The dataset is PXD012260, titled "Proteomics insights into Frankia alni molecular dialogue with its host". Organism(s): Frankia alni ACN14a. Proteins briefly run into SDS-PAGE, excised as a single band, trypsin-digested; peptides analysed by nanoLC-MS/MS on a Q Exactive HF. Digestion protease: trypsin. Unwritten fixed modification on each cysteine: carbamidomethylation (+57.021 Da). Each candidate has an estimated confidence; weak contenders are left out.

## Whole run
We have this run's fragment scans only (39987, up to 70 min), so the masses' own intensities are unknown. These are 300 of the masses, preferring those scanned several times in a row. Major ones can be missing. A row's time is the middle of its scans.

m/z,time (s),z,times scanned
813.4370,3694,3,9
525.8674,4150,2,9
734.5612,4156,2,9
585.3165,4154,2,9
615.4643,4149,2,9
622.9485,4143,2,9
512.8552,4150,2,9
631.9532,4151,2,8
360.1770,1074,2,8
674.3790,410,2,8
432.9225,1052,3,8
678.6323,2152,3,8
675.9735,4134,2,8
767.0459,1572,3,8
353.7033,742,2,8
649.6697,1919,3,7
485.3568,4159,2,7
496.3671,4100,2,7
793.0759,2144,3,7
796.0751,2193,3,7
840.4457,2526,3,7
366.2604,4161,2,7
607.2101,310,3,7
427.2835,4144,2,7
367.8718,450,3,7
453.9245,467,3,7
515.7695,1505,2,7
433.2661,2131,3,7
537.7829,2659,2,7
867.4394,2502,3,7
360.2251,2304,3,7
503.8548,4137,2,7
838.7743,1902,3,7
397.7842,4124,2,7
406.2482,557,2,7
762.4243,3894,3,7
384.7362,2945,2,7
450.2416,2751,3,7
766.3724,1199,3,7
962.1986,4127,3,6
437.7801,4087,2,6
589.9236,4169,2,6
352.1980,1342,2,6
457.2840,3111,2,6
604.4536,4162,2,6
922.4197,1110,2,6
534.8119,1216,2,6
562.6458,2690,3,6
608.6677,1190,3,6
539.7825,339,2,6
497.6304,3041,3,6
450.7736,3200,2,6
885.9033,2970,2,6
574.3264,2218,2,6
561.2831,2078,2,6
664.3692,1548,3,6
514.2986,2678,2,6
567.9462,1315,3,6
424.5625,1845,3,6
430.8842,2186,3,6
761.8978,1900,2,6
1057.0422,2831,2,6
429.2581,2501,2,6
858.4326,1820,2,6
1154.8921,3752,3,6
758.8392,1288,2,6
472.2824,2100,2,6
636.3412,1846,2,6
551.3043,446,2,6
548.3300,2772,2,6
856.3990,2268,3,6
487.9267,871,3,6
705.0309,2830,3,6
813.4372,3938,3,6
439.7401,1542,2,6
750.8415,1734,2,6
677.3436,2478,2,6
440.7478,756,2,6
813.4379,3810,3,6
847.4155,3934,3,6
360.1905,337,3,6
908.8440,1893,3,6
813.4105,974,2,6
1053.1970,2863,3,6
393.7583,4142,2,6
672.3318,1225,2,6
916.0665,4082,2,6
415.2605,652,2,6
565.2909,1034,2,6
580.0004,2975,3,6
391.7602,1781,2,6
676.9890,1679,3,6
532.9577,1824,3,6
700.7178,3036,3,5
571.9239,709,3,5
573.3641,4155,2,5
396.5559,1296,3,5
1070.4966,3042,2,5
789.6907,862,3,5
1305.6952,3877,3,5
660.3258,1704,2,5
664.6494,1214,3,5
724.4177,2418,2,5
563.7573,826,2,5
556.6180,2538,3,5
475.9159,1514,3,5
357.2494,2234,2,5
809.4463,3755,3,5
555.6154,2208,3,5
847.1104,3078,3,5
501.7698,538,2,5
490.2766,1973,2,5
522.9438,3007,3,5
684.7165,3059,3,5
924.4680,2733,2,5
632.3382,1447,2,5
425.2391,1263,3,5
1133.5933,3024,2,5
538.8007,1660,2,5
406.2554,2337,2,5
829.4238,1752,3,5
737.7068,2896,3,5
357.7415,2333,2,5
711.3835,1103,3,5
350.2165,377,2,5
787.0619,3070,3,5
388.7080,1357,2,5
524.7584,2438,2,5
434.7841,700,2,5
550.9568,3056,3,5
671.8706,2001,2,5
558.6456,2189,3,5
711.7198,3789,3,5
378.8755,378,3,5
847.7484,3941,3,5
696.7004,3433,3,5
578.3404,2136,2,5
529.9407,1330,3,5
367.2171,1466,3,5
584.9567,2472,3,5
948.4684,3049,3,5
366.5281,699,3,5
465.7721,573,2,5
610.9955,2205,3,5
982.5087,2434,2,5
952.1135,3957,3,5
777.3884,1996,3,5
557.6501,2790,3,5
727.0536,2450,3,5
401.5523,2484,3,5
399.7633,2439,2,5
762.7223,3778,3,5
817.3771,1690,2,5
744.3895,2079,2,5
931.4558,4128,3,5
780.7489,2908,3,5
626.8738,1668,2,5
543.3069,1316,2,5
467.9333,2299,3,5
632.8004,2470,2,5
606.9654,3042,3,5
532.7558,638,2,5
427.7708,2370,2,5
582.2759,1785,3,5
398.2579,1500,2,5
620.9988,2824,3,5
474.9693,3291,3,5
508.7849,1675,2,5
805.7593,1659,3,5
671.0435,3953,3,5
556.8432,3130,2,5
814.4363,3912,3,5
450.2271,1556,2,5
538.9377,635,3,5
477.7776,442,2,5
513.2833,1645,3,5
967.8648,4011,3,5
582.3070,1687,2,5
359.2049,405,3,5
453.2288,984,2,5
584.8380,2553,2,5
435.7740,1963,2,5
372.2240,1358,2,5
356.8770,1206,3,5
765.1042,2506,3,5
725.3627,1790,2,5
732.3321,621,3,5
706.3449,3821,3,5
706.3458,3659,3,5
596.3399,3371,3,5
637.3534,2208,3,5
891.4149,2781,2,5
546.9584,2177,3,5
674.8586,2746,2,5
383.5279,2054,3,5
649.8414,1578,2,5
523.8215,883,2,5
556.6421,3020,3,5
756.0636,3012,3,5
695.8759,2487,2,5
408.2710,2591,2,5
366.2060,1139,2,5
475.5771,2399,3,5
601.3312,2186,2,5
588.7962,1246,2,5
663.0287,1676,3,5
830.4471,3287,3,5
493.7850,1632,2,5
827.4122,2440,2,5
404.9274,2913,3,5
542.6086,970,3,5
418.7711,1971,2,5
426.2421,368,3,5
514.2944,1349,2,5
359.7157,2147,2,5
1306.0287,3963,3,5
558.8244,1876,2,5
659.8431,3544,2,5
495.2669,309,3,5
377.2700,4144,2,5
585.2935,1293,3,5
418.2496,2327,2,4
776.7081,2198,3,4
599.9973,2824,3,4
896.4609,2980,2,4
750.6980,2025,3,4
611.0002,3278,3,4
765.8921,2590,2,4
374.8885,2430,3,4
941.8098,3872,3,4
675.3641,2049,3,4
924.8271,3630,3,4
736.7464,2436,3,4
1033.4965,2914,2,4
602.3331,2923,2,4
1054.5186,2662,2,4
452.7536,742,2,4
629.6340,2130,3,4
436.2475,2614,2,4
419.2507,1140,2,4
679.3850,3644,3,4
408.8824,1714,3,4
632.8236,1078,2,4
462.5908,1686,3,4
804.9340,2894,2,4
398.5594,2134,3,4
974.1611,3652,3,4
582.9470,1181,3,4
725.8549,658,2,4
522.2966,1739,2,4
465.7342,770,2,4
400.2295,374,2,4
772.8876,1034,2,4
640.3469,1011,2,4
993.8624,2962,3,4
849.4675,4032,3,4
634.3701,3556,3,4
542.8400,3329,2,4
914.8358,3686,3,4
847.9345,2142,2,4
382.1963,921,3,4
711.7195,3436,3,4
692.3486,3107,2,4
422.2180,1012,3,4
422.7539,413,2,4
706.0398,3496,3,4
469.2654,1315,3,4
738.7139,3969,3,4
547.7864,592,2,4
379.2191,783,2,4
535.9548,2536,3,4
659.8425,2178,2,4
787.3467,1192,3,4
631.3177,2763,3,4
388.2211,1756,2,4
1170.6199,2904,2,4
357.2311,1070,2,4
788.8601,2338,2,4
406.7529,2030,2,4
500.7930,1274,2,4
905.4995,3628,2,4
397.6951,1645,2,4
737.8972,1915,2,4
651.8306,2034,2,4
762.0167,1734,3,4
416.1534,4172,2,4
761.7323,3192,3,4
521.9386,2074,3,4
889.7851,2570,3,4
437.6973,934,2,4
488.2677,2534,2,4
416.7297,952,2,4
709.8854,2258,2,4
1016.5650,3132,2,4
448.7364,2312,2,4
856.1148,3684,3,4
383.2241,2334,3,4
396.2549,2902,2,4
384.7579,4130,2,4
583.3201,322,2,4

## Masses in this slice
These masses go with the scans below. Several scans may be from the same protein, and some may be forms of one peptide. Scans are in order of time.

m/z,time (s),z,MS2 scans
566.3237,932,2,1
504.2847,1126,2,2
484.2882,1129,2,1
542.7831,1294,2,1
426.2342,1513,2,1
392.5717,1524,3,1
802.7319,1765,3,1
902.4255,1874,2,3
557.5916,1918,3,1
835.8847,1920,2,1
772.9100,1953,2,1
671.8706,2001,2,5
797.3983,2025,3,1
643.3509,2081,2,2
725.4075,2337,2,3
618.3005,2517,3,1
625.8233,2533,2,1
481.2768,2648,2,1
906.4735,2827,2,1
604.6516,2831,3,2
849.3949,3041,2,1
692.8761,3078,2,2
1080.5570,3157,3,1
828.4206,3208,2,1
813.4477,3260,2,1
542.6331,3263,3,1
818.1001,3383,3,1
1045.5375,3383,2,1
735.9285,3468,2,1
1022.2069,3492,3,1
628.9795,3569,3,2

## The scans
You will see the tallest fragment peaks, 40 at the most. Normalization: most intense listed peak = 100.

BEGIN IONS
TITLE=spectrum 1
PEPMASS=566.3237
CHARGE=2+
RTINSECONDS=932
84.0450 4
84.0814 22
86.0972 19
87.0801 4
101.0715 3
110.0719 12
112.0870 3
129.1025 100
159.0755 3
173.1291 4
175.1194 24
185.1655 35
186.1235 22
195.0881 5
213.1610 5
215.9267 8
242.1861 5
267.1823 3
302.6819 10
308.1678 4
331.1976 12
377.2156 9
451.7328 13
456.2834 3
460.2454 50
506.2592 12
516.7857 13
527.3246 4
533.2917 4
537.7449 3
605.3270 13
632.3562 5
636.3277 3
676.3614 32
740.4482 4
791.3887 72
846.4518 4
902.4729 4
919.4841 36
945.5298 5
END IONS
Identified fragments:
y1 175.1194
y3 377.2156
y4 506.2592
y5 605.3270
y6 676.3614
y7 791.3887
y8 919.4841
y8 2+ 460.2454
y9 2+ 516.7857
b2 213.1610
b4 456.2834
b5 527.3246
y8-NH3 902.4729
y8-NH3 2+ 451.7328
a2 185.1655
int(LK) 242.1861
E-H2O immonium 84.0450
K-NH3 immonium 84.0814
L/I immonium 86.0972
R-NH3 immonium 112.0870
First choice: VLKDAVETTR (prob. 0.99)
Protein: Isoprenyl transferase (uppS, Q0RJV3)

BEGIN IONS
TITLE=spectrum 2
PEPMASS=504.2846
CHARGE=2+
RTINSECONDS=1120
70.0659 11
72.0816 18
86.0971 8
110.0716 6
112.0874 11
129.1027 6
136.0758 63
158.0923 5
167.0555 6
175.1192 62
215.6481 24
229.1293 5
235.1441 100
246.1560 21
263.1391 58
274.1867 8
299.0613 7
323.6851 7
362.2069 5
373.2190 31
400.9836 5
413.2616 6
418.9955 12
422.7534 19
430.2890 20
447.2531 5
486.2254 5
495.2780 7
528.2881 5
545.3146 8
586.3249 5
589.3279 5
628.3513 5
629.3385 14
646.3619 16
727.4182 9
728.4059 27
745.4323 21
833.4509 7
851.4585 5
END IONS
Identified fragments:
y1 175.1192
y3 430.2890
y4 545.3146
y5 646.3619
y5 2+ 323.6851
y6 745.4323
y6 2+ 373.2190
y7 2+ 422.7534
b2 263.1391
b3 362.2069
b7 833.4509
y1-NH3 158.0923
y3-NH3 413.2616
y4-NH3 528.2881
y5-H2O 628.3513
y5-NH3 629.3385
y6-H2O 727.4182
y6-NH3 728.4059
a2 235.1441
parent-H2O 2+ 495.2780
V immonium 72.0816
R-NH3 immonium 112.0874
Y immonium 136.0758
First choice: YVVTDVRR (prob. 0.99)
Protein: 1-(5-phosphoribosyl)-5-[(5-phosphoribosylamino)methylideneamino] imidazole-4-carboxamide isomerase (hisA, Q0RFX1)

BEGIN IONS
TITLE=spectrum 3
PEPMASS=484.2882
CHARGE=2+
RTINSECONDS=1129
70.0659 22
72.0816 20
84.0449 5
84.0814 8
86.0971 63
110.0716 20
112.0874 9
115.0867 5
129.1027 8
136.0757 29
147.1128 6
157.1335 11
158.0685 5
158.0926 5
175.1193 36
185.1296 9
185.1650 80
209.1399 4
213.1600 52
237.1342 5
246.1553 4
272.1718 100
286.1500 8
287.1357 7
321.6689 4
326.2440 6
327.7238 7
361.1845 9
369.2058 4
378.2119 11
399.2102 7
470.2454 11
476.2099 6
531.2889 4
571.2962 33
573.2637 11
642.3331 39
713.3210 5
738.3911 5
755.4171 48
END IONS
Identified fragments:
y1 175.1193
y3 399.2102
y4 470.2454
y5 571.2962
y5 2+ 286.1500
y6 642.3331
y6 2+ 321.6689
y7 755.4171
y7 2+ 378.2119
b2 213.1600
b3 326.2440
y1-NH3 158.0926
y7-NH3 738.3911
y7-H2O 2+ 369.2058
a2 185.1650
int(LA-CO) 157.1335
int(LA) 185.1296
V immonium 72.0816
L/I immonium 86.0971
H immonium 110.0716
R-NH3 immonium 112.0874
First choice: LVLATASHR (prob. 0.99)
Protein: HD domain-containing protein (FRAAL0928, Q0RS71)

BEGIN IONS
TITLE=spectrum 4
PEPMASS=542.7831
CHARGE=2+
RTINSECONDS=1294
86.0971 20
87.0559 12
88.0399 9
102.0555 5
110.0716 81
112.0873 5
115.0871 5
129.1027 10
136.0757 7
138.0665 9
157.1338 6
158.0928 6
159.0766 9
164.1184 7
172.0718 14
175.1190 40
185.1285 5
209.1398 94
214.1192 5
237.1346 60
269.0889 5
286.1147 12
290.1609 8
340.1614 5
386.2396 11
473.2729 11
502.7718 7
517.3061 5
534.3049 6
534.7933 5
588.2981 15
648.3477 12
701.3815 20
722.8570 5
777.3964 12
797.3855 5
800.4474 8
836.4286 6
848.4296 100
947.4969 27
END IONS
Identified fragments:
y1 175.1190
y5 517.3061
y6 648.3477
y7 777.3964
y8 848.4296
y9 947.4969
b2 237.1346
y1-NH3 158.0928
b3-H2O 290.1609
a2 209.1398
int(AL-CO) 157.1338
int(SA) 159.0766
int(AL) 185.1285
L/I immonium 86.0971
E immonium 102.0555
H immonium 110.0716
R-NH3 immonium 112.0873
First choice: HVAEMSAALR (prob. 0.99)
Protein: HD domain-containing protein (FRAAL0928, Q0RS71)

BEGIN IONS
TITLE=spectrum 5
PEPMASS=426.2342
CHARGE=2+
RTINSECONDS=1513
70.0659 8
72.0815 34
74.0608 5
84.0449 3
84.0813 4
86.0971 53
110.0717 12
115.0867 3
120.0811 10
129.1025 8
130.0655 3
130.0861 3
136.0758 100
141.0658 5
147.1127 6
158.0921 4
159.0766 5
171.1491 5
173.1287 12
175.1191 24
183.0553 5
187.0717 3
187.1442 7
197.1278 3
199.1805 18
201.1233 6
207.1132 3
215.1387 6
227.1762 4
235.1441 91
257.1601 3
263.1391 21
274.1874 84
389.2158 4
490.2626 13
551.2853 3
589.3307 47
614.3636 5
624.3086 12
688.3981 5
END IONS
Relative to scan 2, this peptide measures about 156.10 Da lighter. The peaks in common include that scan's b2 and y1. Shifted by that mass: that scan's y3 to 274.1874 (y2 here), y4 to 389.2158 (y3 here), y5 to 490.2626 (y4 here), y6 to 589.3307 (y5 here).
Identified fragments:
y1 175.1191
y2 274.1874
y3 389.2158
y4 490.2626
y5 589.3307
y6 688.3981
b2 263.1391
y1-NH3 158.0921
y2-NH3 257.1601
a2 235.1441
int(VT-CO) 173.1287
int(VT) 201.1233
V immonium 72.0815
T immonium 74.0608
Y immonium 136.0758
First choice: YVVTDVR (prob. 0.99)
Protein: 1-(5-phosphoribosyl)-5-[(5-phosphoribosylamino)methylideneamino] imidazole-4-carboxamide isomerase (hisA, Q0RFX1)

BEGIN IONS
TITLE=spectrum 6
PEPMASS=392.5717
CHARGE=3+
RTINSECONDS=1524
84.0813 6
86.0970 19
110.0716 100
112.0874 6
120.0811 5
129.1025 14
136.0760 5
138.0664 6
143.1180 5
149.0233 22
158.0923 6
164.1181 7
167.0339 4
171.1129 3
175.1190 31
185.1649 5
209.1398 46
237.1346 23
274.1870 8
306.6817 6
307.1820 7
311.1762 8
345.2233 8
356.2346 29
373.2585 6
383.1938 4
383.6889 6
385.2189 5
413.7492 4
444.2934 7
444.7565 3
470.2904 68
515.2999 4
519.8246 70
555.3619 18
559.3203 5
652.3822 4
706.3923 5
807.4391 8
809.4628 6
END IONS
Identified fragments:
y1 175.1190
y3 345.2233
y5 555.3619
y6 2+ 356.2346
y7 2+ 413.7492
y8 2+ 470.2904
y9 2+ 519.8246
b2 237.1346
b5 2+ 311.1762
b8 2+ 444.7565
y1-NH3 158.0923
y7-NH3 809.4628
a2 209.1398
int(LG-CO) 143.1180
int(LG) 171.1129
int(LDR) 385.2189
L/I immonium 86.0970
H immonium 110.0716
R-NH3 immonium 112.0874
First choice: HVLDRPLGIR (prob. 0.99)
Protein: 8-amino-7-oxononanoate synthase (FRAAL5974, Q0RD74)
Probably mixed in: AGDKTFDAVVR, charge 3, m/z 393.54; its peaks: y2 274.1870, y3 373.2585, y4 444.2934, y5 559.3203, y6 706.3923, y7 807.4391

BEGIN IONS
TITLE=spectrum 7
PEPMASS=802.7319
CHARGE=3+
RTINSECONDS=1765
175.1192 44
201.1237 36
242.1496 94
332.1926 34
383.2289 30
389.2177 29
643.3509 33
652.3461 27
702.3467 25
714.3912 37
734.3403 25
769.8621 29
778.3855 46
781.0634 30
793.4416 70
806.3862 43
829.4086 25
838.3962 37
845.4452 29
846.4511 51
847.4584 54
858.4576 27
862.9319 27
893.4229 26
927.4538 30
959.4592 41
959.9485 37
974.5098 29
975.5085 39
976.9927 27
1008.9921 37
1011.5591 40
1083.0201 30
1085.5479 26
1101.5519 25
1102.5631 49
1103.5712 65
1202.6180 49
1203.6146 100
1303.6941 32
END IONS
Identified fragments:
y1 175.1192
y8 778.3855
y9 893.4229
y14 2+ 734.3403
y15 2+ 769.8621
y16 2+ 838.3962
y18 2+ 959.4592
y19 2+ 1008.9921
b3 242.1496
b4 389.2177
b11 1203.6146
y8-CH4SO 714.3912
y14-CH4SO 2+ 702.3467
y16-CH4SO 2+ 806.3862
y18-CH4SO 2+ 927.4538
y19-CH4SO 2+ 976.9927
parent-CH4SO 3+ 781.0634
First choice: GALFVELHAHQTAHDGAAM[+15.9949]VASR via the M+1 peak (prob. 0.90)
Protein: 8-amino-7-oxononanoate synthase (FRAAL5974, Q0RD74)

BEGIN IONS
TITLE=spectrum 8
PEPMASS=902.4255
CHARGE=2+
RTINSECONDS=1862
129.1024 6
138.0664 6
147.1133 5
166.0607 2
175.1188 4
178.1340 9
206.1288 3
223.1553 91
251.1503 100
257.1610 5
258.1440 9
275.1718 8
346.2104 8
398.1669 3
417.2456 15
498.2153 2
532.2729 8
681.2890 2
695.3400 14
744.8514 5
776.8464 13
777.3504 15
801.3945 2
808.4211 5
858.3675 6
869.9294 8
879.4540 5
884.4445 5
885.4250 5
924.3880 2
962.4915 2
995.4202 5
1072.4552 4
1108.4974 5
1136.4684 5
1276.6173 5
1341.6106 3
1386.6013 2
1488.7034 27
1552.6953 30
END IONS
Identified fragments: none made
First choice: unidentified

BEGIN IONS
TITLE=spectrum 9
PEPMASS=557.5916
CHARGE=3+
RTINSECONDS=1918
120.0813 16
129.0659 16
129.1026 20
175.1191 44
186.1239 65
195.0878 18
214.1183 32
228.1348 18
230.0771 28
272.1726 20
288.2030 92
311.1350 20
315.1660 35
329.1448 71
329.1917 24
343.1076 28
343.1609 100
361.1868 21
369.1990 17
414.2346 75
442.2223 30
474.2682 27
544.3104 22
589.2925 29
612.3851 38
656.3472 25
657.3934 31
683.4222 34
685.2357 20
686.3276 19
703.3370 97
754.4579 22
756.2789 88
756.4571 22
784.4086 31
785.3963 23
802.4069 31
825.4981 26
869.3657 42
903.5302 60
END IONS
Identified fragments:
y1 175.1191
y2 288.2030
y4 474.2682
y5 589.2925
y6 703.3370
y7 802.4069
b6 685.2357
b7 756.2789
b8 869.3657
int(VN-CO) 186.1239
int(VN) 214.1183
int(ND) 230.0771
int(VND) 329.1448
First choice: STHDDEALVNDADLR (prob. 0.99)
Protein: HD domain-containing protein (FRAAL0928, Q0RS71)

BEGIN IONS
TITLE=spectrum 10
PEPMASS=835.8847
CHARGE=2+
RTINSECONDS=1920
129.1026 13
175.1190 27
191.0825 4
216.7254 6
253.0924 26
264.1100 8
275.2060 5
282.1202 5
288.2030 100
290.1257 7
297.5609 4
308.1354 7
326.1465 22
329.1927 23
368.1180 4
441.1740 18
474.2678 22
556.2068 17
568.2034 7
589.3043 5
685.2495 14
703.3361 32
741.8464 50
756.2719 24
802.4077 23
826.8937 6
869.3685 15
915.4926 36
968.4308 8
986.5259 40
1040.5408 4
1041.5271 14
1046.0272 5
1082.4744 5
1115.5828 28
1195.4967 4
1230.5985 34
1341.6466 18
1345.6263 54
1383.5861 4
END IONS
The same neutral mass as scan 9, at another charge and at about the same time. The peaks in common include that scan's b7, b8, y1, y2, y4, y5, y6 and y7.
Identified fragments:
y1 175.1190
y2 288.2030
y4 474.2678
y5 589.3043
y6 703.3361
y7 802.4077
y8 915.4926
y9 986.5259
y10 1115.5828
y11 1230.5985
y12 1345.6263
y13 2+ 741.8464
b3 326.1465
b4 441.1740
b5 556.2068
b6 685.2495
b7 756.2719
b8 869.3685
b9 968.4308
b10 1082.4744
b13 1383.5861
b3-H2O 308.1354
parent-H2O 2+ 826.8937
int(HD) 253.0924
int(HDD) 368.1180
First choice: STHDDEALVNDADLR (prob. 0.99)
Protein: HD domain-containing protein (FRAAL0928, Q0RS71)

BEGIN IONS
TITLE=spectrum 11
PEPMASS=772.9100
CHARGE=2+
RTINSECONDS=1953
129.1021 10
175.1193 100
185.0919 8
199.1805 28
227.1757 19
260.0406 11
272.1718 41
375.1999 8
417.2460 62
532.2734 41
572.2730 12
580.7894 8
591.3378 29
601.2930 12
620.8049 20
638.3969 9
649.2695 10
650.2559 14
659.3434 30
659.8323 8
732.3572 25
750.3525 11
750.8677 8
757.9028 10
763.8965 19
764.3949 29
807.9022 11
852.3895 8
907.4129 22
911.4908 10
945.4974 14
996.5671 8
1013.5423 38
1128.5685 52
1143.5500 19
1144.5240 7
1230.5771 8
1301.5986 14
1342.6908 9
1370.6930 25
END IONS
Identified fragments:
y1 175.1193
y3 417.2460
y4 532.2734
y7 907.4129
y9 2+ 580.7894
b2 227.1757
b6 638.3969
b9 1013.5423
b10 1128.5685
b12 1370.6930
y9-NH3 1143.5500
y9-NH3 2+ 572.2730
y10-NH3 1230.5771
a2 199.1805
parent-H2O 2+ 763.8965
parent-NH3 2+ 764.3949
int(SP) 185.0919
First choice: LIASPRPYDDIER (prob. 0.99)
Protein: 8-amino-7-oxononanoate synthase (FRAAL5974, Q0RD74)

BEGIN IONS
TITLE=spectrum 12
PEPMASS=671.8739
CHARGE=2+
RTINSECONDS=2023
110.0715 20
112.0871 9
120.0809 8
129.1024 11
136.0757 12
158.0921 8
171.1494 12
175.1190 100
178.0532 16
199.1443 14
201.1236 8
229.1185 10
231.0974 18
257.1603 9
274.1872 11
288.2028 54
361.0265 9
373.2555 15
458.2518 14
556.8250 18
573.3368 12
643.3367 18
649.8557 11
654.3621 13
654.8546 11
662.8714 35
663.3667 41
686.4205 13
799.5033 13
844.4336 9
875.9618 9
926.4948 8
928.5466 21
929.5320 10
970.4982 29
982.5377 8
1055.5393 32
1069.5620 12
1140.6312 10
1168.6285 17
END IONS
Identified fragments:
y1 175.1190
y2 274.1872
y3 373.2555
y5 573.3368
y6 686.4205
y7 799.5033
y8 928.5466
b9 970.4982
b10 1069.5620
b11 1168.6285
y1-NH3 158.0921
y2-NH3 257.1603
a11 1140.6312
parent-H2O 2+ 662.8714
parent-NH3 2+ 663.3667
int(VV-CO) 171.1494
int(VV) 199.1443
int(EV-CO) 201.1236
int(EV) 229.1185
R-NH3 immonium 112.0871
First choice: GSNRELIAEVVR (prob. 0.99)
Protein: 1-(5-phosphoribosyl)-5-[(5-phosphoribosylamino)methylideneamino] imidazole-4-carboxamide isomerase (hisA, Q0RFX1)

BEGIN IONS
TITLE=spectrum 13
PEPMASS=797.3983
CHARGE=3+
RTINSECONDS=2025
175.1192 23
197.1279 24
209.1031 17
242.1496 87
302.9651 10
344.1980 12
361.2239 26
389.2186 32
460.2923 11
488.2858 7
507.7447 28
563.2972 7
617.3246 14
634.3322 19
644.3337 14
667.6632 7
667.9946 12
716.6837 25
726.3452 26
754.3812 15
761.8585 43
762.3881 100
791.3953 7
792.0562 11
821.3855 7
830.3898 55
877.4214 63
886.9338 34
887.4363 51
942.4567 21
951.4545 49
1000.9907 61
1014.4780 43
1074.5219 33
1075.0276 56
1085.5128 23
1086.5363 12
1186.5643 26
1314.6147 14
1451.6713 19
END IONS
Identified fragments:
y1 175.1192
y5 563.2972
y6 634.3322
y8 762.3881
y9 877.4214
y10 1014.4780
y10 2+ 507.7447
y11 1085.5128
y12 1186.5643
y13 1314.6147
y14 1451.6713
y14 2+ 726.3452
y15 2+ 761.8585
y16 2+ 830.3898
y17 2+ 886.9338
y18 2+ 951.4545
y19 2+ 1000.9907
y20 2+ 1074.5219
y20 3+ 716.6837
y21 3+ 754.3812
b3 242.1496
b4 389.2186
b5 488.2858
b6 617.3246
y16-H2O 2+ 821.3855
y18-H2O 2+ 942.4567
b12-NH3 2+ 644.3337
a4 361.2239
a5 460.2923
parent-NH3 3+ 791.3953
int(HA) 209.1031
y17 2+ isotope 887.4363
y20 2+ isotope 1075.0276
First choice: GALFVELHAHQTAHDGAAMVASR via the M+1 peak (prob. 0.99)
Protein: 8-amino-7-oxononanoate synthase (FRAAL5974, Q0RD74)

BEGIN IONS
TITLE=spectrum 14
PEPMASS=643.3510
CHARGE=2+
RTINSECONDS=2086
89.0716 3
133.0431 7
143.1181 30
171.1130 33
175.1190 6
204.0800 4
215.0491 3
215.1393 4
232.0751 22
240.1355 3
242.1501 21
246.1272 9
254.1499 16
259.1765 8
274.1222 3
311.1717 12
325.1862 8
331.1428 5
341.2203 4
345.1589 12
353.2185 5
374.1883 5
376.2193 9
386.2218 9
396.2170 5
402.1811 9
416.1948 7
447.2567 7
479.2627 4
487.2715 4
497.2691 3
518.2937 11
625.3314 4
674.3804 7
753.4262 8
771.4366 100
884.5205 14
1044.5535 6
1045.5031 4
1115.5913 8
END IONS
Identified fragments:
y3 376.2193
y4 447.2567
y5 518.2937
y7 674.3804
y8 771.4366
y8 2+ 386.2218
y9 884.5205
y10 1044.5535
y11 1115.5913
b2 171.1130
b3 242.1501
b4 402.1811
y8-H2O 753.4262
a2 143.1181
a4 374.1883
int(AC-CO) 204.0800
int(AC) 232.0751
int(CL-CO) 246.1272
int(PGV) 254.1499
int(CL) 274.1222
int(PGVA) 325.1862
int(VAC) 331.1428
int(ACL) 345.1589
int(PGVAAT) 497.2691
C(cam) immonium 133.0431
First choice: AVACLPGVAATQK (prob. 0.99)
Protein: Dihydrodipicolinate reductase N-terminal domain-containing protein (FRAAL4027, Q0RIJ9)

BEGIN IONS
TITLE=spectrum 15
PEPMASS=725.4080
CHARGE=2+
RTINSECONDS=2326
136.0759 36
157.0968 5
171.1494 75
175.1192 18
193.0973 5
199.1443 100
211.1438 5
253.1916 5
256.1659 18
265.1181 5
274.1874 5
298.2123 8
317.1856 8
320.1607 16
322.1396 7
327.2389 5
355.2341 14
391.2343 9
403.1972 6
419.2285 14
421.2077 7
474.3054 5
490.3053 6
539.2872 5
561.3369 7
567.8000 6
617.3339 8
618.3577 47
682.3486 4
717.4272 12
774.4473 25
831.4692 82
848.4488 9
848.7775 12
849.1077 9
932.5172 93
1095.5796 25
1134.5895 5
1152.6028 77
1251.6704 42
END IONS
Identified fragments:
y1 175.1192
y2 274.1874
y4 474.3054
y5 561.3369
y6 618.3577
y7 717.4272
y8 774.4473
y9 831.4692
y10 932.5172
y11 1095.5796
y12 1152.6028
y13 1251.6704
b2 199.1443
b3 298.2123
b4 355.2341
y11-H2O 2+ 539.2872
y12-H2O 1134.5895
y12-H2O 2+ 567.8000
y13-H2O 2+ 617.3339
a2 171.1494
a4 327.2389
int(VG) 157.0968
int(VVG) 256.1659
int(YT) 265.1181
int(VGY) 320.1607
int(GYT) 322.1396
int(VVGY) 419.2285
int(VGYT) 421.2077
Y immonium 136.0759
First choice: VVVGYTGGVGSTVVR (prob. 0.99)
Protein: Dihydrodipicolinate reductase N-terminal domain-containing protein (FRAAL4027, Q0RIJ9)

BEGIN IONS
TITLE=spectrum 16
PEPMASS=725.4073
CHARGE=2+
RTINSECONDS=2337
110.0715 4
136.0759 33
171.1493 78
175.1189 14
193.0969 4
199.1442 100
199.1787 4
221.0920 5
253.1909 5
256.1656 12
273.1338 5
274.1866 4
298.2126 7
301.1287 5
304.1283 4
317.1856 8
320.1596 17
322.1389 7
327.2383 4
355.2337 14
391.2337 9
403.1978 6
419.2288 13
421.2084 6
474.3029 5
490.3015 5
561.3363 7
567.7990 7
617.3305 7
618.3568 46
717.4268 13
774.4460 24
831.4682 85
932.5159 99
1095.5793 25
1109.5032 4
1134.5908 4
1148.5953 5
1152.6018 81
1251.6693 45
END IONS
Same precursor as scan 15 and at about the same time. Shared peaks include that scan's y6, y7, y8, y9, y10, y11, y12 and y13.
Identified fragments:
y1 175.1189
y2 274.1866
y4 474.3029
y5 561.3363
y6 618.3568
y7 717.4268
y8 774.4460
y9 831.4682
y10 932.5159
y11 1095.5793
y12 1152.6018
y13 1251.6693
b2 199.1442
b3 298.2126
b4 355.2337
y12-H2O 1134.5908
y12-H2O 2+ 567.7990
y13-H2O 2+ 617.3305
a2 171.1493
a4 327.2383
int(GY-CO) 193.0969
int(GY) 221.0920
int(VVG) 256.1656
int(GYT-H2O) 304.1283
int(VGY) 320.1596
int(GYT) 322.1389
int(VVGY) 419.2288
int(VGYT) 421.2084
Y immonium 136.0759
First choice: VVVGYTGGVGSTVVR (prob. 0.99)
Protein: Dihydrodipicolinate reductase N-terminal domain-containing protein (FRAAL4027, Q0RIJ9)

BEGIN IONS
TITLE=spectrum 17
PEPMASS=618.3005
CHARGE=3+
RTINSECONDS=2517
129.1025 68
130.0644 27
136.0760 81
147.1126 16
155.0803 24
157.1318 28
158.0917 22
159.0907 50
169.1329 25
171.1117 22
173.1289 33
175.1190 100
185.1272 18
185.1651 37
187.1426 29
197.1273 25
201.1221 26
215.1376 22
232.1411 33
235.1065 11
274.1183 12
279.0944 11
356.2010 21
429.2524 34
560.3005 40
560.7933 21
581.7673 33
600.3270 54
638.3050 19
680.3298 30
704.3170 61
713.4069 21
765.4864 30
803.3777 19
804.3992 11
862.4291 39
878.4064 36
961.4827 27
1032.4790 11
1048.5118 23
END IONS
Identified fragments:
y1 175.1190
y2 232.1411
y6 704.3170
y7 803.3777
b3 356.2010
b5 600.3270
b7 878.4064
y1-NH3 158.0917
b9-H2O 1032.4790
Y immonium 136.0760
First choice: RQAPFYDATVDEIDGR (prob. 0.90)
Protein: 8-amino-7-oxononanoate synthase (FRAAL5974, Q0RD74)

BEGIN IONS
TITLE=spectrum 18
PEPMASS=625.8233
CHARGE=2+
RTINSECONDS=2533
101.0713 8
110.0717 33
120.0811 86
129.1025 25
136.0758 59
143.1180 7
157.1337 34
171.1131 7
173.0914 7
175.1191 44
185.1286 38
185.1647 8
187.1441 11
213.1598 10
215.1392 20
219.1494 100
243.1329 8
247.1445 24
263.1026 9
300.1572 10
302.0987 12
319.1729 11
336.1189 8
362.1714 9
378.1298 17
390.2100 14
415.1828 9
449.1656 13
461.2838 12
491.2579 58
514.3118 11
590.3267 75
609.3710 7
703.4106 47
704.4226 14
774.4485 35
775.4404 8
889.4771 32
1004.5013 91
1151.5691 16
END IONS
Identified fragments:
y1 175.1191
y3 319.1729
y4 390.2100
y5 491.2579
y6 590.3267
y7 703.4106
y8 774.4485
y9 889.4771
y10 1004.5013
y11 1151.5691
b2 247.1445
b3 362.1714
a2 219.1494
int(AL-CO) 157.1337
int(TA) 173.0914
int(AL) 185.1286
int(LV-CO) 185.1647
int(LV) 213.1598
int(FD) 263.1026
int(DAL) 300.1572
int(DDA) 302.0987
int(FDD) 378.1298
int(DDAL) 415.1828
int(FDDA) 449.1656
F immonium 120.0811
First choice: VFDDALVTAGSR (prob. 0.99)
Protein: HD domain-containing protein (FRAAL0928, Q0RS71)

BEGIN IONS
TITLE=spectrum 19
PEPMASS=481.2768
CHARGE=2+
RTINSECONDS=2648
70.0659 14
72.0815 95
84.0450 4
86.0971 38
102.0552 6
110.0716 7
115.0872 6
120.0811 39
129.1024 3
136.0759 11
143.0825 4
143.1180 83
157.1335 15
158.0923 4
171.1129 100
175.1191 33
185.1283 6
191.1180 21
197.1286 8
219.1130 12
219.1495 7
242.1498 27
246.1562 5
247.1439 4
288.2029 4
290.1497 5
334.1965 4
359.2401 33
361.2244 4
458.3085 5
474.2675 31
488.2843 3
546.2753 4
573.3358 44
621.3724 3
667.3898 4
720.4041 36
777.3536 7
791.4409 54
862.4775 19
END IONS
Identified fragments:
y1 175.1191
y2 246.1562
y3 359.2401
y4 474.2675
y5 573.3358
y6 720.4041
y7 791.4409
y8 862.4775
b2 171.1129
b3 242.1498
b5 488.2843
y1-NH3 158.0923
a2 143.1180
int(AA-CO) 115.0872
int(AA) 143.0825
int(LA-CO) 157.1335
int(LA) 185.1283
int(AF-CO) 191.1180
int(AF) 219.1130
int(FV-CO) 219.1495
int(FV) 247.1439
int(AAF) 290.1497
V immonium 72.0815
L/I immonium 86.0971
F immonium 120.0811
First choice: VAAFVDLAR (prob. 0.99)
Protein: HD domain-containing protein (FRAAL0928, Q0RS71)

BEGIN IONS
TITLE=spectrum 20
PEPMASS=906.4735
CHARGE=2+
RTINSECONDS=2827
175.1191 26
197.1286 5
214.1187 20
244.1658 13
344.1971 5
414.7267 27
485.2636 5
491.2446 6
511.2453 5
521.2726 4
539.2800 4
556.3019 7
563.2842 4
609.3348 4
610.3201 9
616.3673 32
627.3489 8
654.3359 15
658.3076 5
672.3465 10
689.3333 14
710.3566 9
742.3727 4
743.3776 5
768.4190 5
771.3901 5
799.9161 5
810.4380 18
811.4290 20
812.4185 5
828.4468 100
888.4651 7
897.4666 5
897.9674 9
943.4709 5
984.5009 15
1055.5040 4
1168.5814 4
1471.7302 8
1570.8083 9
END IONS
Identified fragments:
y1 175.1191
y4 616.3673
y6 828.4468
y7 943.4709
y13 2+ 743.3776
y14 2+ 799.9161
b2 214.1187
b6 556.3019
b7 627.3489
b10 984.5009
y6-H2O 810.4380
y6-NH3 811.4290
y8-NH3 1055.5040
y9-NH3 1168.5814
b6-NH3 539.2800
b7-H2O 609.3348
b7-NH3 610.3201
parent-H2O 2+ 897.4666
parent-NH3 2+ 897.9674
int(PDWVR) 654.3359
First choice: VNIGTAALEDPDWVRR (prob. 0.99)
Protein: 1-(5-phosphoribosyl)-5-[(5-phosphoribosylamino)methylideneamino] imidazole-4-carboxamide isomerase (hisA, Q0RFX1)

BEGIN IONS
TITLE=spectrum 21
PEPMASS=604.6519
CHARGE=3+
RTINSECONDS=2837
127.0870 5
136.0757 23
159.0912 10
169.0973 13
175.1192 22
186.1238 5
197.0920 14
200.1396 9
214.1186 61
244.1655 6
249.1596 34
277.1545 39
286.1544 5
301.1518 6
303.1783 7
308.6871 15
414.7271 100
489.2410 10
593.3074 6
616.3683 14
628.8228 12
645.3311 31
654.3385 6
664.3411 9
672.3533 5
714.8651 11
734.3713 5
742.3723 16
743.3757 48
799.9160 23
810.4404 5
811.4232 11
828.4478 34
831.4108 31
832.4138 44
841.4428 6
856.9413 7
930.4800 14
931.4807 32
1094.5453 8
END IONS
Same neutral mass as scan 20, in a different charge state and at about the same time. The peaks in common include that scan's b2, y1, y4, y6, y13 2+ and y14 2+.
Identified fragments:
y1 175.1192
y4 616.3683
y4 2+ 308.6871
y6 828.4478
y6 2+ 414.7271
y9 2+ 593.3074
y10 2+ 628.8228
y11 2+ 664.3411
y12 2+ 714.8651
y13 2+ 743.3757
y14 2+ 799.9160
y15 2+ 856.9413
b2 214.1186
y6-H2O 810.4404
y6-NH3 811.4232
y13-H2O 2+ 734.3713
b2-NH3 197.0920
a2 186.1238
int(WV) 286.1544
int(GTAA) 301.1518
int(PDWVR) 654.3385
W immonium 159.0912
First choice: VNIGTAALEDPDWVRR (prob. 0.99)
Protein: 1-(5-phosphoribosyl)-5-[(5-phosphoribosylamino)methylideneamino] imidazole-4-carboxamide isomerase (hisA, Q0RFX1)

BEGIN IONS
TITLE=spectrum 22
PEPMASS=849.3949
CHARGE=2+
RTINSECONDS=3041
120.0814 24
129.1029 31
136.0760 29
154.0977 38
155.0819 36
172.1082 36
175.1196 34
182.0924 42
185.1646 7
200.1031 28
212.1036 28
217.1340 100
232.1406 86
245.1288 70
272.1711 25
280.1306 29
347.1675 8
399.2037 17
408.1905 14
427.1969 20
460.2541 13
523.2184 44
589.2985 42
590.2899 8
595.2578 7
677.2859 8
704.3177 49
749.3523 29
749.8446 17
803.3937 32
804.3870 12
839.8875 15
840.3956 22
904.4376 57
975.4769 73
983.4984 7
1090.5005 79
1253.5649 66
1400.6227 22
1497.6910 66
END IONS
Identified fragments:
y1 175.1196
y2 232.1406
y3 347.1675
y4 460.2541
y5 589.2985
y6 704.3177
y7 803.3937
y8 904.4376
y9 975.4769
y10 1090.5005
y11 1253.5649
y12 1400.6227
y13 1497.6910
y13 2+ 749.3523
b2 200.1031
b2-H2O 182.0924
b3-NH3 280.1306
b4-NH3 427.1969
a2 172.1082
parent-H2O 2+ 839.8875
parent-NH3 2+ 840.3956
int(PF-CO) 217.1340
int(PF) 245.1288
int(PFY) 408.1905
int(PFYD) 523.2184
F immonium 120.0814
Y immonium 136.0760
First choice: QAPFYDATVDEIDGR via the M+1 peak (prob. 0.99)
Protein: 8-amino-7-oxononanoate synthase (FRAAL5974, Q0RD74)

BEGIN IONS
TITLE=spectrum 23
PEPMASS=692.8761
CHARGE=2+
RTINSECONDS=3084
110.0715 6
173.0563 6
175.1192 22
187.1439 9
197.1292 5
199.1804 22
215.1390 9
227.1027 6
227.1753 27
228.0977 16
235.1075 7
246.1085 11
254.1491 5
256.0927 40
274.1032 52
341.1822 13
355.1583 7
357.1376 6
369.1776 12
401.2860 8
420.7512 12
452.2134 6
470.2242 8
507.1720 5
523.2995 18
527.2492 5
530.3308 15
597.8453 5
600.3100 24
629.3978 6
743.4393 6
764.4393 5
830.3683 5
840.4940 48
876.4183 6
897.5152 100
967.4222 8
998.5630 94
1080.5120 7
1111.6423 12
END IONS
Identified fragments:
y1 175.1192
y3 401.2860
y4 530.3308
y5 629.3978
y6 743.4393
y7 840.4940
y7 2+ 420.7512
y8 897.5152
y9 998.5630
y10 1111.6423
b2 173.0563
b3 274.1032
y11-H2O 2+ 597.8453
b3-H2O 256.0927
b4-H2O 369.1776
b5-H2O 470.2242
b6-H2O 527.2492
b11-NH3 1080.5120
a3 246.1085
int(TL-CO) 187.1439
int(TL-H2O) 197.1292
int(LL-CO) 199.1804
int(TL) 215.1390
int(LL) 227.1753
First choice: DGTLTGPNVELLR (prob. 0.99)
Protein: 1-(5-phosphoribosyl)-5-[(5-phosphoribosylamino)methylideneamino] imidazole-4-carboxamide isomerase (hisA, Q0RFX1)

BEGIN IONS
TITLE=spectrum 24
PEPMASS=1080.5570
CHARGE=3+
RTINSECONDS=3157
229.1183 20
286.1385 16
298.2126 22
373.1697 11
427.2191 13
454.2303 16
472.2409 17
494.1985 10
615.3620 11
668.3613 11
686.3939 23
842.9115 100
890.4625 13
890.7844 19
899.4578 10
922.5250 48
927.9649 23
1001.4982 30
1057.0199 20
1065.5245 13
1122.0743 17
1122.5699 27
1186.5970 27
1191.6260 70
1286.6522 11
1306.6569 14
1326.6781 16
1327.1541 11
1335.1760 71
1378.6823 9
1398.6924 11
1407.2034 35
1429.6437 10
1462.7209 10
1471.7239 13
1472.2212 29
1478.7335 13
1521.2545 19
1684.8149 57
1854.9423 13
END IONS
Identified fragments:
y6 615.3620
y7 686.3939
y9 922.5250
y12 1191.6260
y13 1306.6569
y17 1684.8149
y17 2+ 842.9115
y18 2+ 899.4578
y19 1854.9423
y19 2+ 927.9649
y20 2+ 1001.4982
y21 2+ 1065.5245
y22 2+ 1122.0743
y23 2+ 1186.5970
y25 2+ 1286.6522
y26 2+ 1335.1760
y27 2+ 1378.6823
y28 2+ 1407.2034
y29 2+ 1471.7239
y30 2+ 1521.2545
b3 298.2126
b7 668.3613
y21-NH3 2+ 1057.0199
y26-NH3 2+ 1326.6781
y28-NH3 2+ 1398.6924
y29-H2O 2+ 1462.7209
int(VE) 229.1183
int(VEG) 286.1385
int(VEGS) 373.1697
int(PSIE) 427.2191
int(PGSHD) 494.1985
y22 2+ isotope 1122.5699
y29 2+ isotope 1472.2212
First choice: VVVEGSPSIELQFGLPGSHDGPDHVAALNAAR (prob. 0.99)
Protein: Dihydrodipicolinate reductase N-terminal domain-containing protein (FRAAL4027, Q0RIJ9)

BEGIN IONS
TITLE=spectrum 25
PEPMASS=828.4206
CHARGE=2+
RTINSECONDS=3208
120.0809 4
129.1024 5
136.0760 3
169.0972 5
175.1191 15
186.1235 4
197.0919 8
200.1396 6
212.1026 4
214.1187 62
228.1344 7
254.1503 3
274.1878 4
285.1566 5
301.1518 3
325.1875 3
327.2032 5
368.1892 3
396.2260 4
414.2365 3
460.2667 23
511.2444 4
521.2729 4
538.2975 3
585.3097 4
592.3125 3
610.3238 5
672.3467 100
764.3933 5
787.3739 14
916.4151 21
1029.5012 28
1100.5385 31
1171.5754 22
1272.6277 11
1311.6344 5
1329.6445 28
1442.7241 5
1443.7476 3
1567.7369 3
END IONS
Compared with scan 20, the neutral mass is about 156.11 Da lighter. Recurring here: scan 20's b2 and y1. Moved by the same mass: scan 20's y4 to 460.2667 (y3 here), y6 to 672.3467 (y5 here), y7 to 787.3739 (y6 here).
Identified fragments:
y1 175.1191
y2 274.1878
y3 460.2667
y5 672.3467
y6 787.3739
y7 916.4151
y8 1029.5012
y9 1100.5385
y10 1171.5754
y11 1272.6277
y12 1329.6445
y13 1442.7241
b2 214.1187
b3 327.2032
y12-H2O 1311.6344
b2-NH3 197.0919
b6-H2O 538.2975
b7-NH3 610.3238
a2 186.1235
int(NI-CO) 200.1396
int(NI) 228.1344
int(NIG) 285.1566
int(GTAA) 301.1518
First choice: VNIGTAALEDPDWVR (prob. 0.99)
Protein: 1-(5-phosphoribosyl)-5-[(5-phosphoribosylamino)methylideneamino] imidazole-4-carboxamide isomerase (hisA, Q0RFX1)

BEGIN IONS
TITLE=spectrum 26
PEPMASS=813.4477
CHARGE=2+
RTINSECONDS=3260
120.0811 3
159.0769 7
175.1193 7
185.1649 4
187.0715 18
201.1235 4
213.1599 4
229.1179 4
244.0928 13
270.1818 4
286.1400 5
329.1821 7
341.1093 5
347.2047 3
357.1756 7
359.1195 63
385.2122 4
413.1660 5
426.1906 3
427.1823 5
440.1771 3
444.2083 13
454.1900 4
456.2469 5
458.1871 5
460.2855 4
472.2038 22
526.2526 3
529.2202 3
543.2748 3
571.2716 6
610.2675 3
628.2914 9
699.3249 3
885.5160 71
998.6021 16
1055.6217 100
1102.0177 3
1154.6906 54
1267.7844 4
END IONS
Identified fragments:
y1 175.1193
y3 347.2047
y4 460.2855
y9 885.5160
y10 998.6021
y11 1055.6217
y12 1154.6906
y13 1267.7844
b2 187.0715
b3 244.0928
b4 359.1195
b5 472.2038
b6 571.2716
b7 628.2914
b4-H2O 341.1093
b5-H2O 454.1900
a2 159.0769
a5 444.2083
a6 543.2748
int(IV-CO) 185.1649
int(DI-CO) 201.1235
int(IV) 213.1599
int(DI) 229.1179
int(IVG) 270.1818
int(GDI) 286.1400
int(AGDI) 357.1756
First choice: DAGDIVGIAPTGVIATR (prob. 0.99)
Protein: Dihydrodipicolinate reductase N-terminal domain-containing protein (FRAAL4027, Q0RIJ9)

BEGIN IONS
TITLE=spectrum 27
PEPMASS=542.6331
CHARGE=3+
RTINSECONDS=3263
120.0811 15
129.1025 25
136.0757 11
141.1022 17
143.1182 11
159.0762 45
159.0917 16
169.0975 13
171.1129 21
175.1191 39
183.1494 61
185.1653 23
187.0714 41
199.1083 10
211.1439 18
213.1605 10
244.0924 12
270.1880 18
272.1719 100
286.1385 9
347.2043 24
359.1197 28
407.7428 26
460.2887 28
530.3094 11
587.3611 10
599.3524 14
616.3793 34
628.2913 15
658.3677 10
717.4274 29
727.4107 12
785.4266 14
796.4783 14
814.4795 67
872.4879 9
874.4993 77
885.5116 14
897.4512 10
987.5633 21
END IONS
The same neutral mass as scan 26, at another charge and at about the same time. The peaks in common include scan 26's b2, b3, b4, b7, y1, y3, y4 and y9.
Identified fragments:
y1 175.1191
y3 347.2043
y4 460.2887
y6 616.3793
y7 717.4274
y8 814.4795
y8 2+ 407.7428
y9 885.5116
b2 187.0714
b3 244.0924
b4 359.1197
b7 628.2913
y6-NH3 599.3524
a2 159.0762
int(AP-CO) 141.1022
int(GI-CO) 143.1182
int(AP) 169.0975
int(GI) 171.1129
int(IV-CO) 185.1653
int(PT) 199.1083
int(IV) 213.1605
int(GDI) 286.1385
First choice: DAGDIVGIAPTGVIATR (prob. 0.99)
Protein: Dihydrodipicolinate reductase N-terminal domain-containing protein (FRAAL4027, Q0RIJ9)

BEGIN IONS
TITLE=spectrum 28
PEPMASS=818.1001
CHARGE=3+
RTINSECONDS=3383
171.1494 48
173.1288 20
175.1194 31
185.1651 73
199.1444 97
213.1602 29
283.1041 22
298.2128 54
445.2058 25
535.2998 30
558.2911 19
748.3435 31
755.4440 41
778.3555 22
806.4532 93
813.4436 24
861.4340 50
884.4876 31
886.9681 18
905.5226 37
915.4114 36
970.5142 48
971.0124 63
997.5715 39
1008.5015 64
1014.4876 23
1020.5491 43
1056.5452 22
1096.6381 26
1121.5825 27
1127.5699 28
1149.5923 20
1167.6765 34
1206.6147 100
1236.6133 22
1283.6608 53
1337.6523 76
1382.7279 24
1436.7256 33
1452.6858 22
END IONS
Identified fragments:
y7 778.3555
y8 915.4114
y9 1014.4876
y10 1127.5699
y12 1283.6608
y13 1382.7279
y18 2+ 970.5142
b2 213.1602
a2 185.1651
int(PAFE) 445.2058
int(PAFEL) 558.2911
y18 2+ isotope 971.0124
First choice: LVQGNPAFELVGVLVHSEDKDGK via the M+1 peak (prob. 0.60); else LVQGN[+0.9840]PAFELVGVLVHSEDKDGK (prob. 0.30)
Protein: Dihydrodipicolinate reductase N-terminal domain-containing protein (FRAAL4027, Q0RIJ9)

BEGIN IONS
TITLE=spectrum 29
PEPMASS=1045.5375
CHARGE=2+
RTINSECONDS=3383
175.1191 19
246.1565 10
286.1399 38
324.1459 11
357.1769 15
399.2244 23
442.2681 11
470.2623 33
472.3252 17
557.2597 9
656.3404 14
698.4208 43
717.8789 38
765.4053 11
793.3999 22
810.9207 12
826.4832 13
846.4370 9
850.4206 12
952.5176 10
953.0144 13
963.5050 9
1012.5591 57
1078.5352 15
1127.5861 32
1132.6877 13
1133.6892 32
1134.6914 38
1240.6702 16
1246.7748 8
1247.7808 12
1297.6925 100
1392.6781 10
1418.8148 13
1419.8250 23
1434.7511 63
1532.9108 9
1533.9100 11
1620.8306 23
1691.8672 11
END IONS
Identified fragments:
y1 175.1191
y2 246.1565
y4 472.3252
y6 698.4208
y7 826.4832
y8 1012.5591
y9 1127.5861
y10 1240.6702
y11 1297.6925
y12 1434.7511
y12 2+ 717.8789
y13 1620.8306
y13 2+ 810.9207
y14 1691.8672
y14 2+ 846.4370
y16 2+ 952.5176
b3 286.1399
b4 399.2244
b5 470.2623
b6 656.3404
b7 793.3999
b8 850.4206
b9 963.5050
b10 1078.5352
b12 1392.6781
a5 442.2681
a7 765.4053
int(WH) 324.1459
y16 2+ isotope 953.0144
First choice: ADVLAWHGIDWQPELIAR (prob. 0.90)
Protein: Dihydrodipicolinate reductase N-terminal domain-containing protein (FRAAL4027, Q0RIJ9)

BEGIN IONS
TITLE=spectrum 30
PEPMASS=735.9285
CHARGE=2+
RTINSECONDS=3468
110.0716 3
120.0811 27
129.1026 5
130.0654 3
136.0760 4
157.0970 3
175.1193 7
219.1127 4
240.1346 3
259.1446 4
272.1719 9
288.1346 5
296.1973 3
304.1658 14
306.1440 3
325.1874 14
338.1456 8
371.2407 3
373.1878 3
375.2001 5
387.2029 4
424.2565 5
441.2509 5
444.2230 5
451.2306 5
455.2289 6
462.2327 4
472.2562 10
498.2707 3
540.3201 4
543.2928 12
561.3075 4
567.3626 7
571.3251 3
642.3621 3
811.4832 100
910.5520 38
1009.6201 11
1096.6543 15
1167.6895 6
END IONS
Identified fragments:
y1 175.1193
y2 272.1719
y3 371.2407
y5 567.3626
y7 811.4832
y8 910.5520
y9 1009.6201
y10 1096.6543
y11 1167.6895
b2 157.0970
b3 304.1658
b4 375.2001
b5 462.2327
b6 561.3075
y10-NH3 2+ 540.3201
b5-H2O 444.2230
b6-H2O 543.2928
b7-H2O 642.3621
a2 129.1026
int(FA) 219.1127
int(FAS-H2O) 288.1346
int(VVP) 296.1973
int(FAS) 306.1440
int(VPFP) 441.2509
F immonium 120.0811
First choice: GVFASVVPFPVVPR (prob. 0.99)
Protein: 8-amino-7-oxononanoate synthase (FRAAL5974, Q0RD74)

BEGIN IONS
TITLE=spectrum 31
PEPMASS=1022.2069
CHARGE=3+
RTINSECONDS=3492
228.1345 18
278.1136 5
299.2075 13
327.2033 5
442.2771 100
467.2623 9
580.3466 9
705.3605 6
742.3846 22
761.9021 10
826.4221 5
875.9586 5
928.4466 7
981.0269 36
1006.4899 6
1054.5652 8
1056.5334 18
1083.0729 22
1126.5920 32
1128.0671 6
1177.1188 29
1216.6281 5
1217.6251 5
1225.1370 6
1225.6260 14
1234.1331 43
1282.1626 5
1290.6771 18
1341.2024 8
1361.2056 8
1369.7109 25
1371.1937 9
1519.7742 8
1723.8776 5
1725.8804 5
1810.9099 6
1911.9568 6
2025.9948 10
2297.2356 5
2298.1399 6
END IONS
Identified fragments:
y4 442.2771
y7 742.3846
y9 928.4466
y13 2+ 705.3605
y14 2+ 761.9021
y15 2+ 826.4221
y16 2+ 875.9586
y18 2+ 981.0269
y19 2+ 1054.5652
y20 2+ 1083.0729
y21 2+ 1126.5920
y22 2+ 1177.1188
y23 2+ 1234.1331
y24 2+ 1290.6771
y25 2+ 1341.2024
y26 2+ 1369.7109
b3 228.1345
b4 327.2033
y23-H2O 2+ 1225.1370
y23-NH3 2+ 1225.6260
y24-NH3 2+ 1282.1626
y26-NH3 2+ 1361.2056
b6-H2O 467.2623
b7-H2O 580.3466
a4 299.2075
First choice: GLGVGTLNTSGFPIVEIPLRDADNADPLGR (prob. 0.99)
Protein: 8-amino-7-oxononanoate synthase (FRAAL5974, Q0RD74)

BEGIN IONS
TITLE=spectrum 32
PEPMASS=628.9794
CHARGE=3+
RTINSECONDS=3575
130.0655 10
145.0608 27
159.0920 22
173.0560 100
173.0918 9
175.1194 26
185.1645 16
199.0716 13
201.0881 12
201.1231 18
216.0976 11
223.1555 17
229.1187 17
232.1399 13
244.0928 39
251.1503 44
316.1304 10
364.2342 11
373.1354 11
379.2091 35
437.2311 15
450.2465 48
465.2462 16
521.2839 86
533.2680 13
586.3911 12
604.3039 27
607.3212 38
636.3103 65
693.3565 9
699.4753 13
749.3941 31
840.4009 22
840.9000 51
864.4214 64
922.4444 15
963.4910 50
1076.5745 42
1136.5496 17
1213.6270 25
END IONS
Identified fragments:
y1 175.1194
y2 232.1399
y3 379.2091
y4 450.2465
y5 521.2839
y6 636.3103
y7 749.3941
y8 864.4214
y9 963.4910
y10 1076.5745
y11 1213.6270
y11 2+ 607.3212
b2 173.0560
b3 244.0928
b4 373.1354
b8 922.4444
a2 145.0608
a3 216.0976
int(AE-CO) 173.0918
int(AE) 201.0881
int(DL-CO) 201.1231
int(IH-CO) 223.1555
int(DL) 229.1187
int(IH) 251.1503
int(EW) 316.1304
int(IHL) 364.2342
int(WIH) 437.2311
int(HLVD) 465.2462
W immonium 159.0920
First choice: DGAEWIHLVDLDAAFGR (prob. 0.99)
Protein: 1-(5-phosphoribosyl)-5-[(5-phosphoribosylamino)methylideneamino] imidazole-4-carboxamide isomerase (hisA, Q0RFX1)

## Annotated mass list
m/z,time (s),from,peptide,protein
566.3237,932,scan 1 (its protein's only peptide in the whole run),VLKDAVETTR,uppS (rests on one peptide)
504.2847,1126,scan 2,YVVTDVRR,hisA
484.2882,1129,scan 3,LVLATASHR,HD domain-containing protein (Q0RS71)
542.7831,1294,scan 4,HVAEMSAALR,HD domain-containing protein (Q0RS71)
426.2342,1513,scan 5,YVVTDVR,hisA
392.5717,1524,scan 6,HVLDRPLGIR,8-amino-7-oxononanoate synthase (Q0RD74)
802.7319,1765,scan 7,GALFVELHAHQTAHDGAAM[+15.9949]VASR via the M+1 peak,8-amino-7-oxononanoate synthase (Q0RD74)
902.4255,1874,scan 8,unknown,-
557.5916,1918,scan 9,STHDDEALVNDADLR,HD domain-containing protein (Q0RS71)
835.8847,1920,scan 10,STHDDEALVNDADLR,HD domain-containing protein (Q0RS71)
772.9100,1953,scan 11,LIASPRPYDDIER,8-amino-7-oxononanoate synthase (Q0RD74)
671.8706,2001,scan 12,GSNRELIAEVVR,hisA
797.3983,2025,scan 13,GALFVELHAHQTAHDGAAMVASR via the M+1 peak,8-amino-7-oxononanoate synthase (Q0RD74)
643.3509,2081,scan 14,AVACLPGVAATQK,Dihydrodipicolinate reductase N-terminal domain-containing protein (Q0RIJ9)
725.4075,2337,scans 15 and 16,VVVGYTGGVGSTVVR,Dihydrodipicolinate reductase N-terminal domain-containing protein (Q0RIJ9)
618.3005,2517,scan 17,RQAPFYDATVDEIDGR,8-amino-7-oxononanoate synthase (Q0RD74)
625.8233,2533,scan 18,VFDDALVTAGSR,HD domain-containing protein (Q0RS71)
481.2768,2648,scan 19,VAAFVDLAR,HD domain-containing protein (Q0RS71)
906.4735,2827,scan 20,VNIGTAALEDPDWVRR,hisA
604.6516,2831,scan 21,VNIGTAALEDPDWVRR,hisA
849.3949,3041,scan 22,QAPFYDATVDEIDGR via the M+1 peak,8-amino-7-oxononanoate synthase (Q0RD74)
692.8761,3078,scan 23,DGTLTGPNVELLR,hisA
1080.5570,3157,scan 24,VVVEGSPSIELQFGLPGSHDGPDHVAALNAAR,Dihydrodipicolinate reductase N-terminal domain-containing protein (Q0RIJ9)
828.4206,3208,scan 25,VNIGTAALEDPDWVR,hisA
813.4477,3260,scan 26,DAGDIVGIAPTGVIATR,Dihydrodipicolinate reductase N-terminal domain-containing protein (Q0RIJ9)
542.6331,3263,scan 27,DAGDIVGIAPTGVIATR,Dihydrodipicolinate reductase N-terminal domain-containing protein (Q0RIJ9)
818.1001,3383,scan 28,LVQGNPAFELVGVLVHSEDKDGK via the M+1 peak (uncertain),Dihydrodipicolinate reductase N-terminal domain-containing protein (Q0RIJ9)
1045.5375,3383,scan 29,ADVLAWHGIDWQPELIAR,Dihydrodipicolinate reductase N-terminal domain-containing protein (Q0RIJ9)
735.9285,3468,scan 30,GVFASVVPFPVVPR,8-amino-7-oxononanoate synthase (Q0RD74)
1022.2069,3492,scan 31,GLGVGTLNTSGFPIVEIPLRDADNADPLGR,8-amino-7-oxononanoate synthase (Q0RD74)
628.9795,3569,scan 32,DGAEWIHLVDLDAAFGR,hisA

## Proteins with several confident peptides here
- Scans 2, 5, 12, 20, 21, 23, 25 and 32: 7 peptides of 1-(5-phosphoribosyl)-5-[(5-phosphoribosylamino)methylideneamino] imidazole-4-carboxamide isomerase (hisA, Q0RFX1). These scans cover residues 46-74, 103-118 and 165-185 of its 245 residues.
- Scans 3, 4, 9, 10, 18 and 19: 5 peptides of HD domain-containing protein (FRAAL0928, Q0RS71). These scans cover residues 19-30, 37-45, 59-68 and 132-155 of its 233 residues.
- Scans 6, 7, 11, 13, 17, 22, 30 and 31: 7 peptides of 8-amino-7-oxononanoate synthase (FRAAL5974, Q0RD74). These scans cover residues 263-272, 280-295, 341-353, 385-407, 583-612 and 618-631 of its 675 residues.
- Scans 14, 15, 16, 24, 26, 27, 28 and 29: 6 peptides of Dihydrodipicolinate reductase N-terminal domain-containing protein (FRAAL4027, Q0RIJ9). These scans cover residues 5-59, 69-86 and 289-333 of its 355 residues.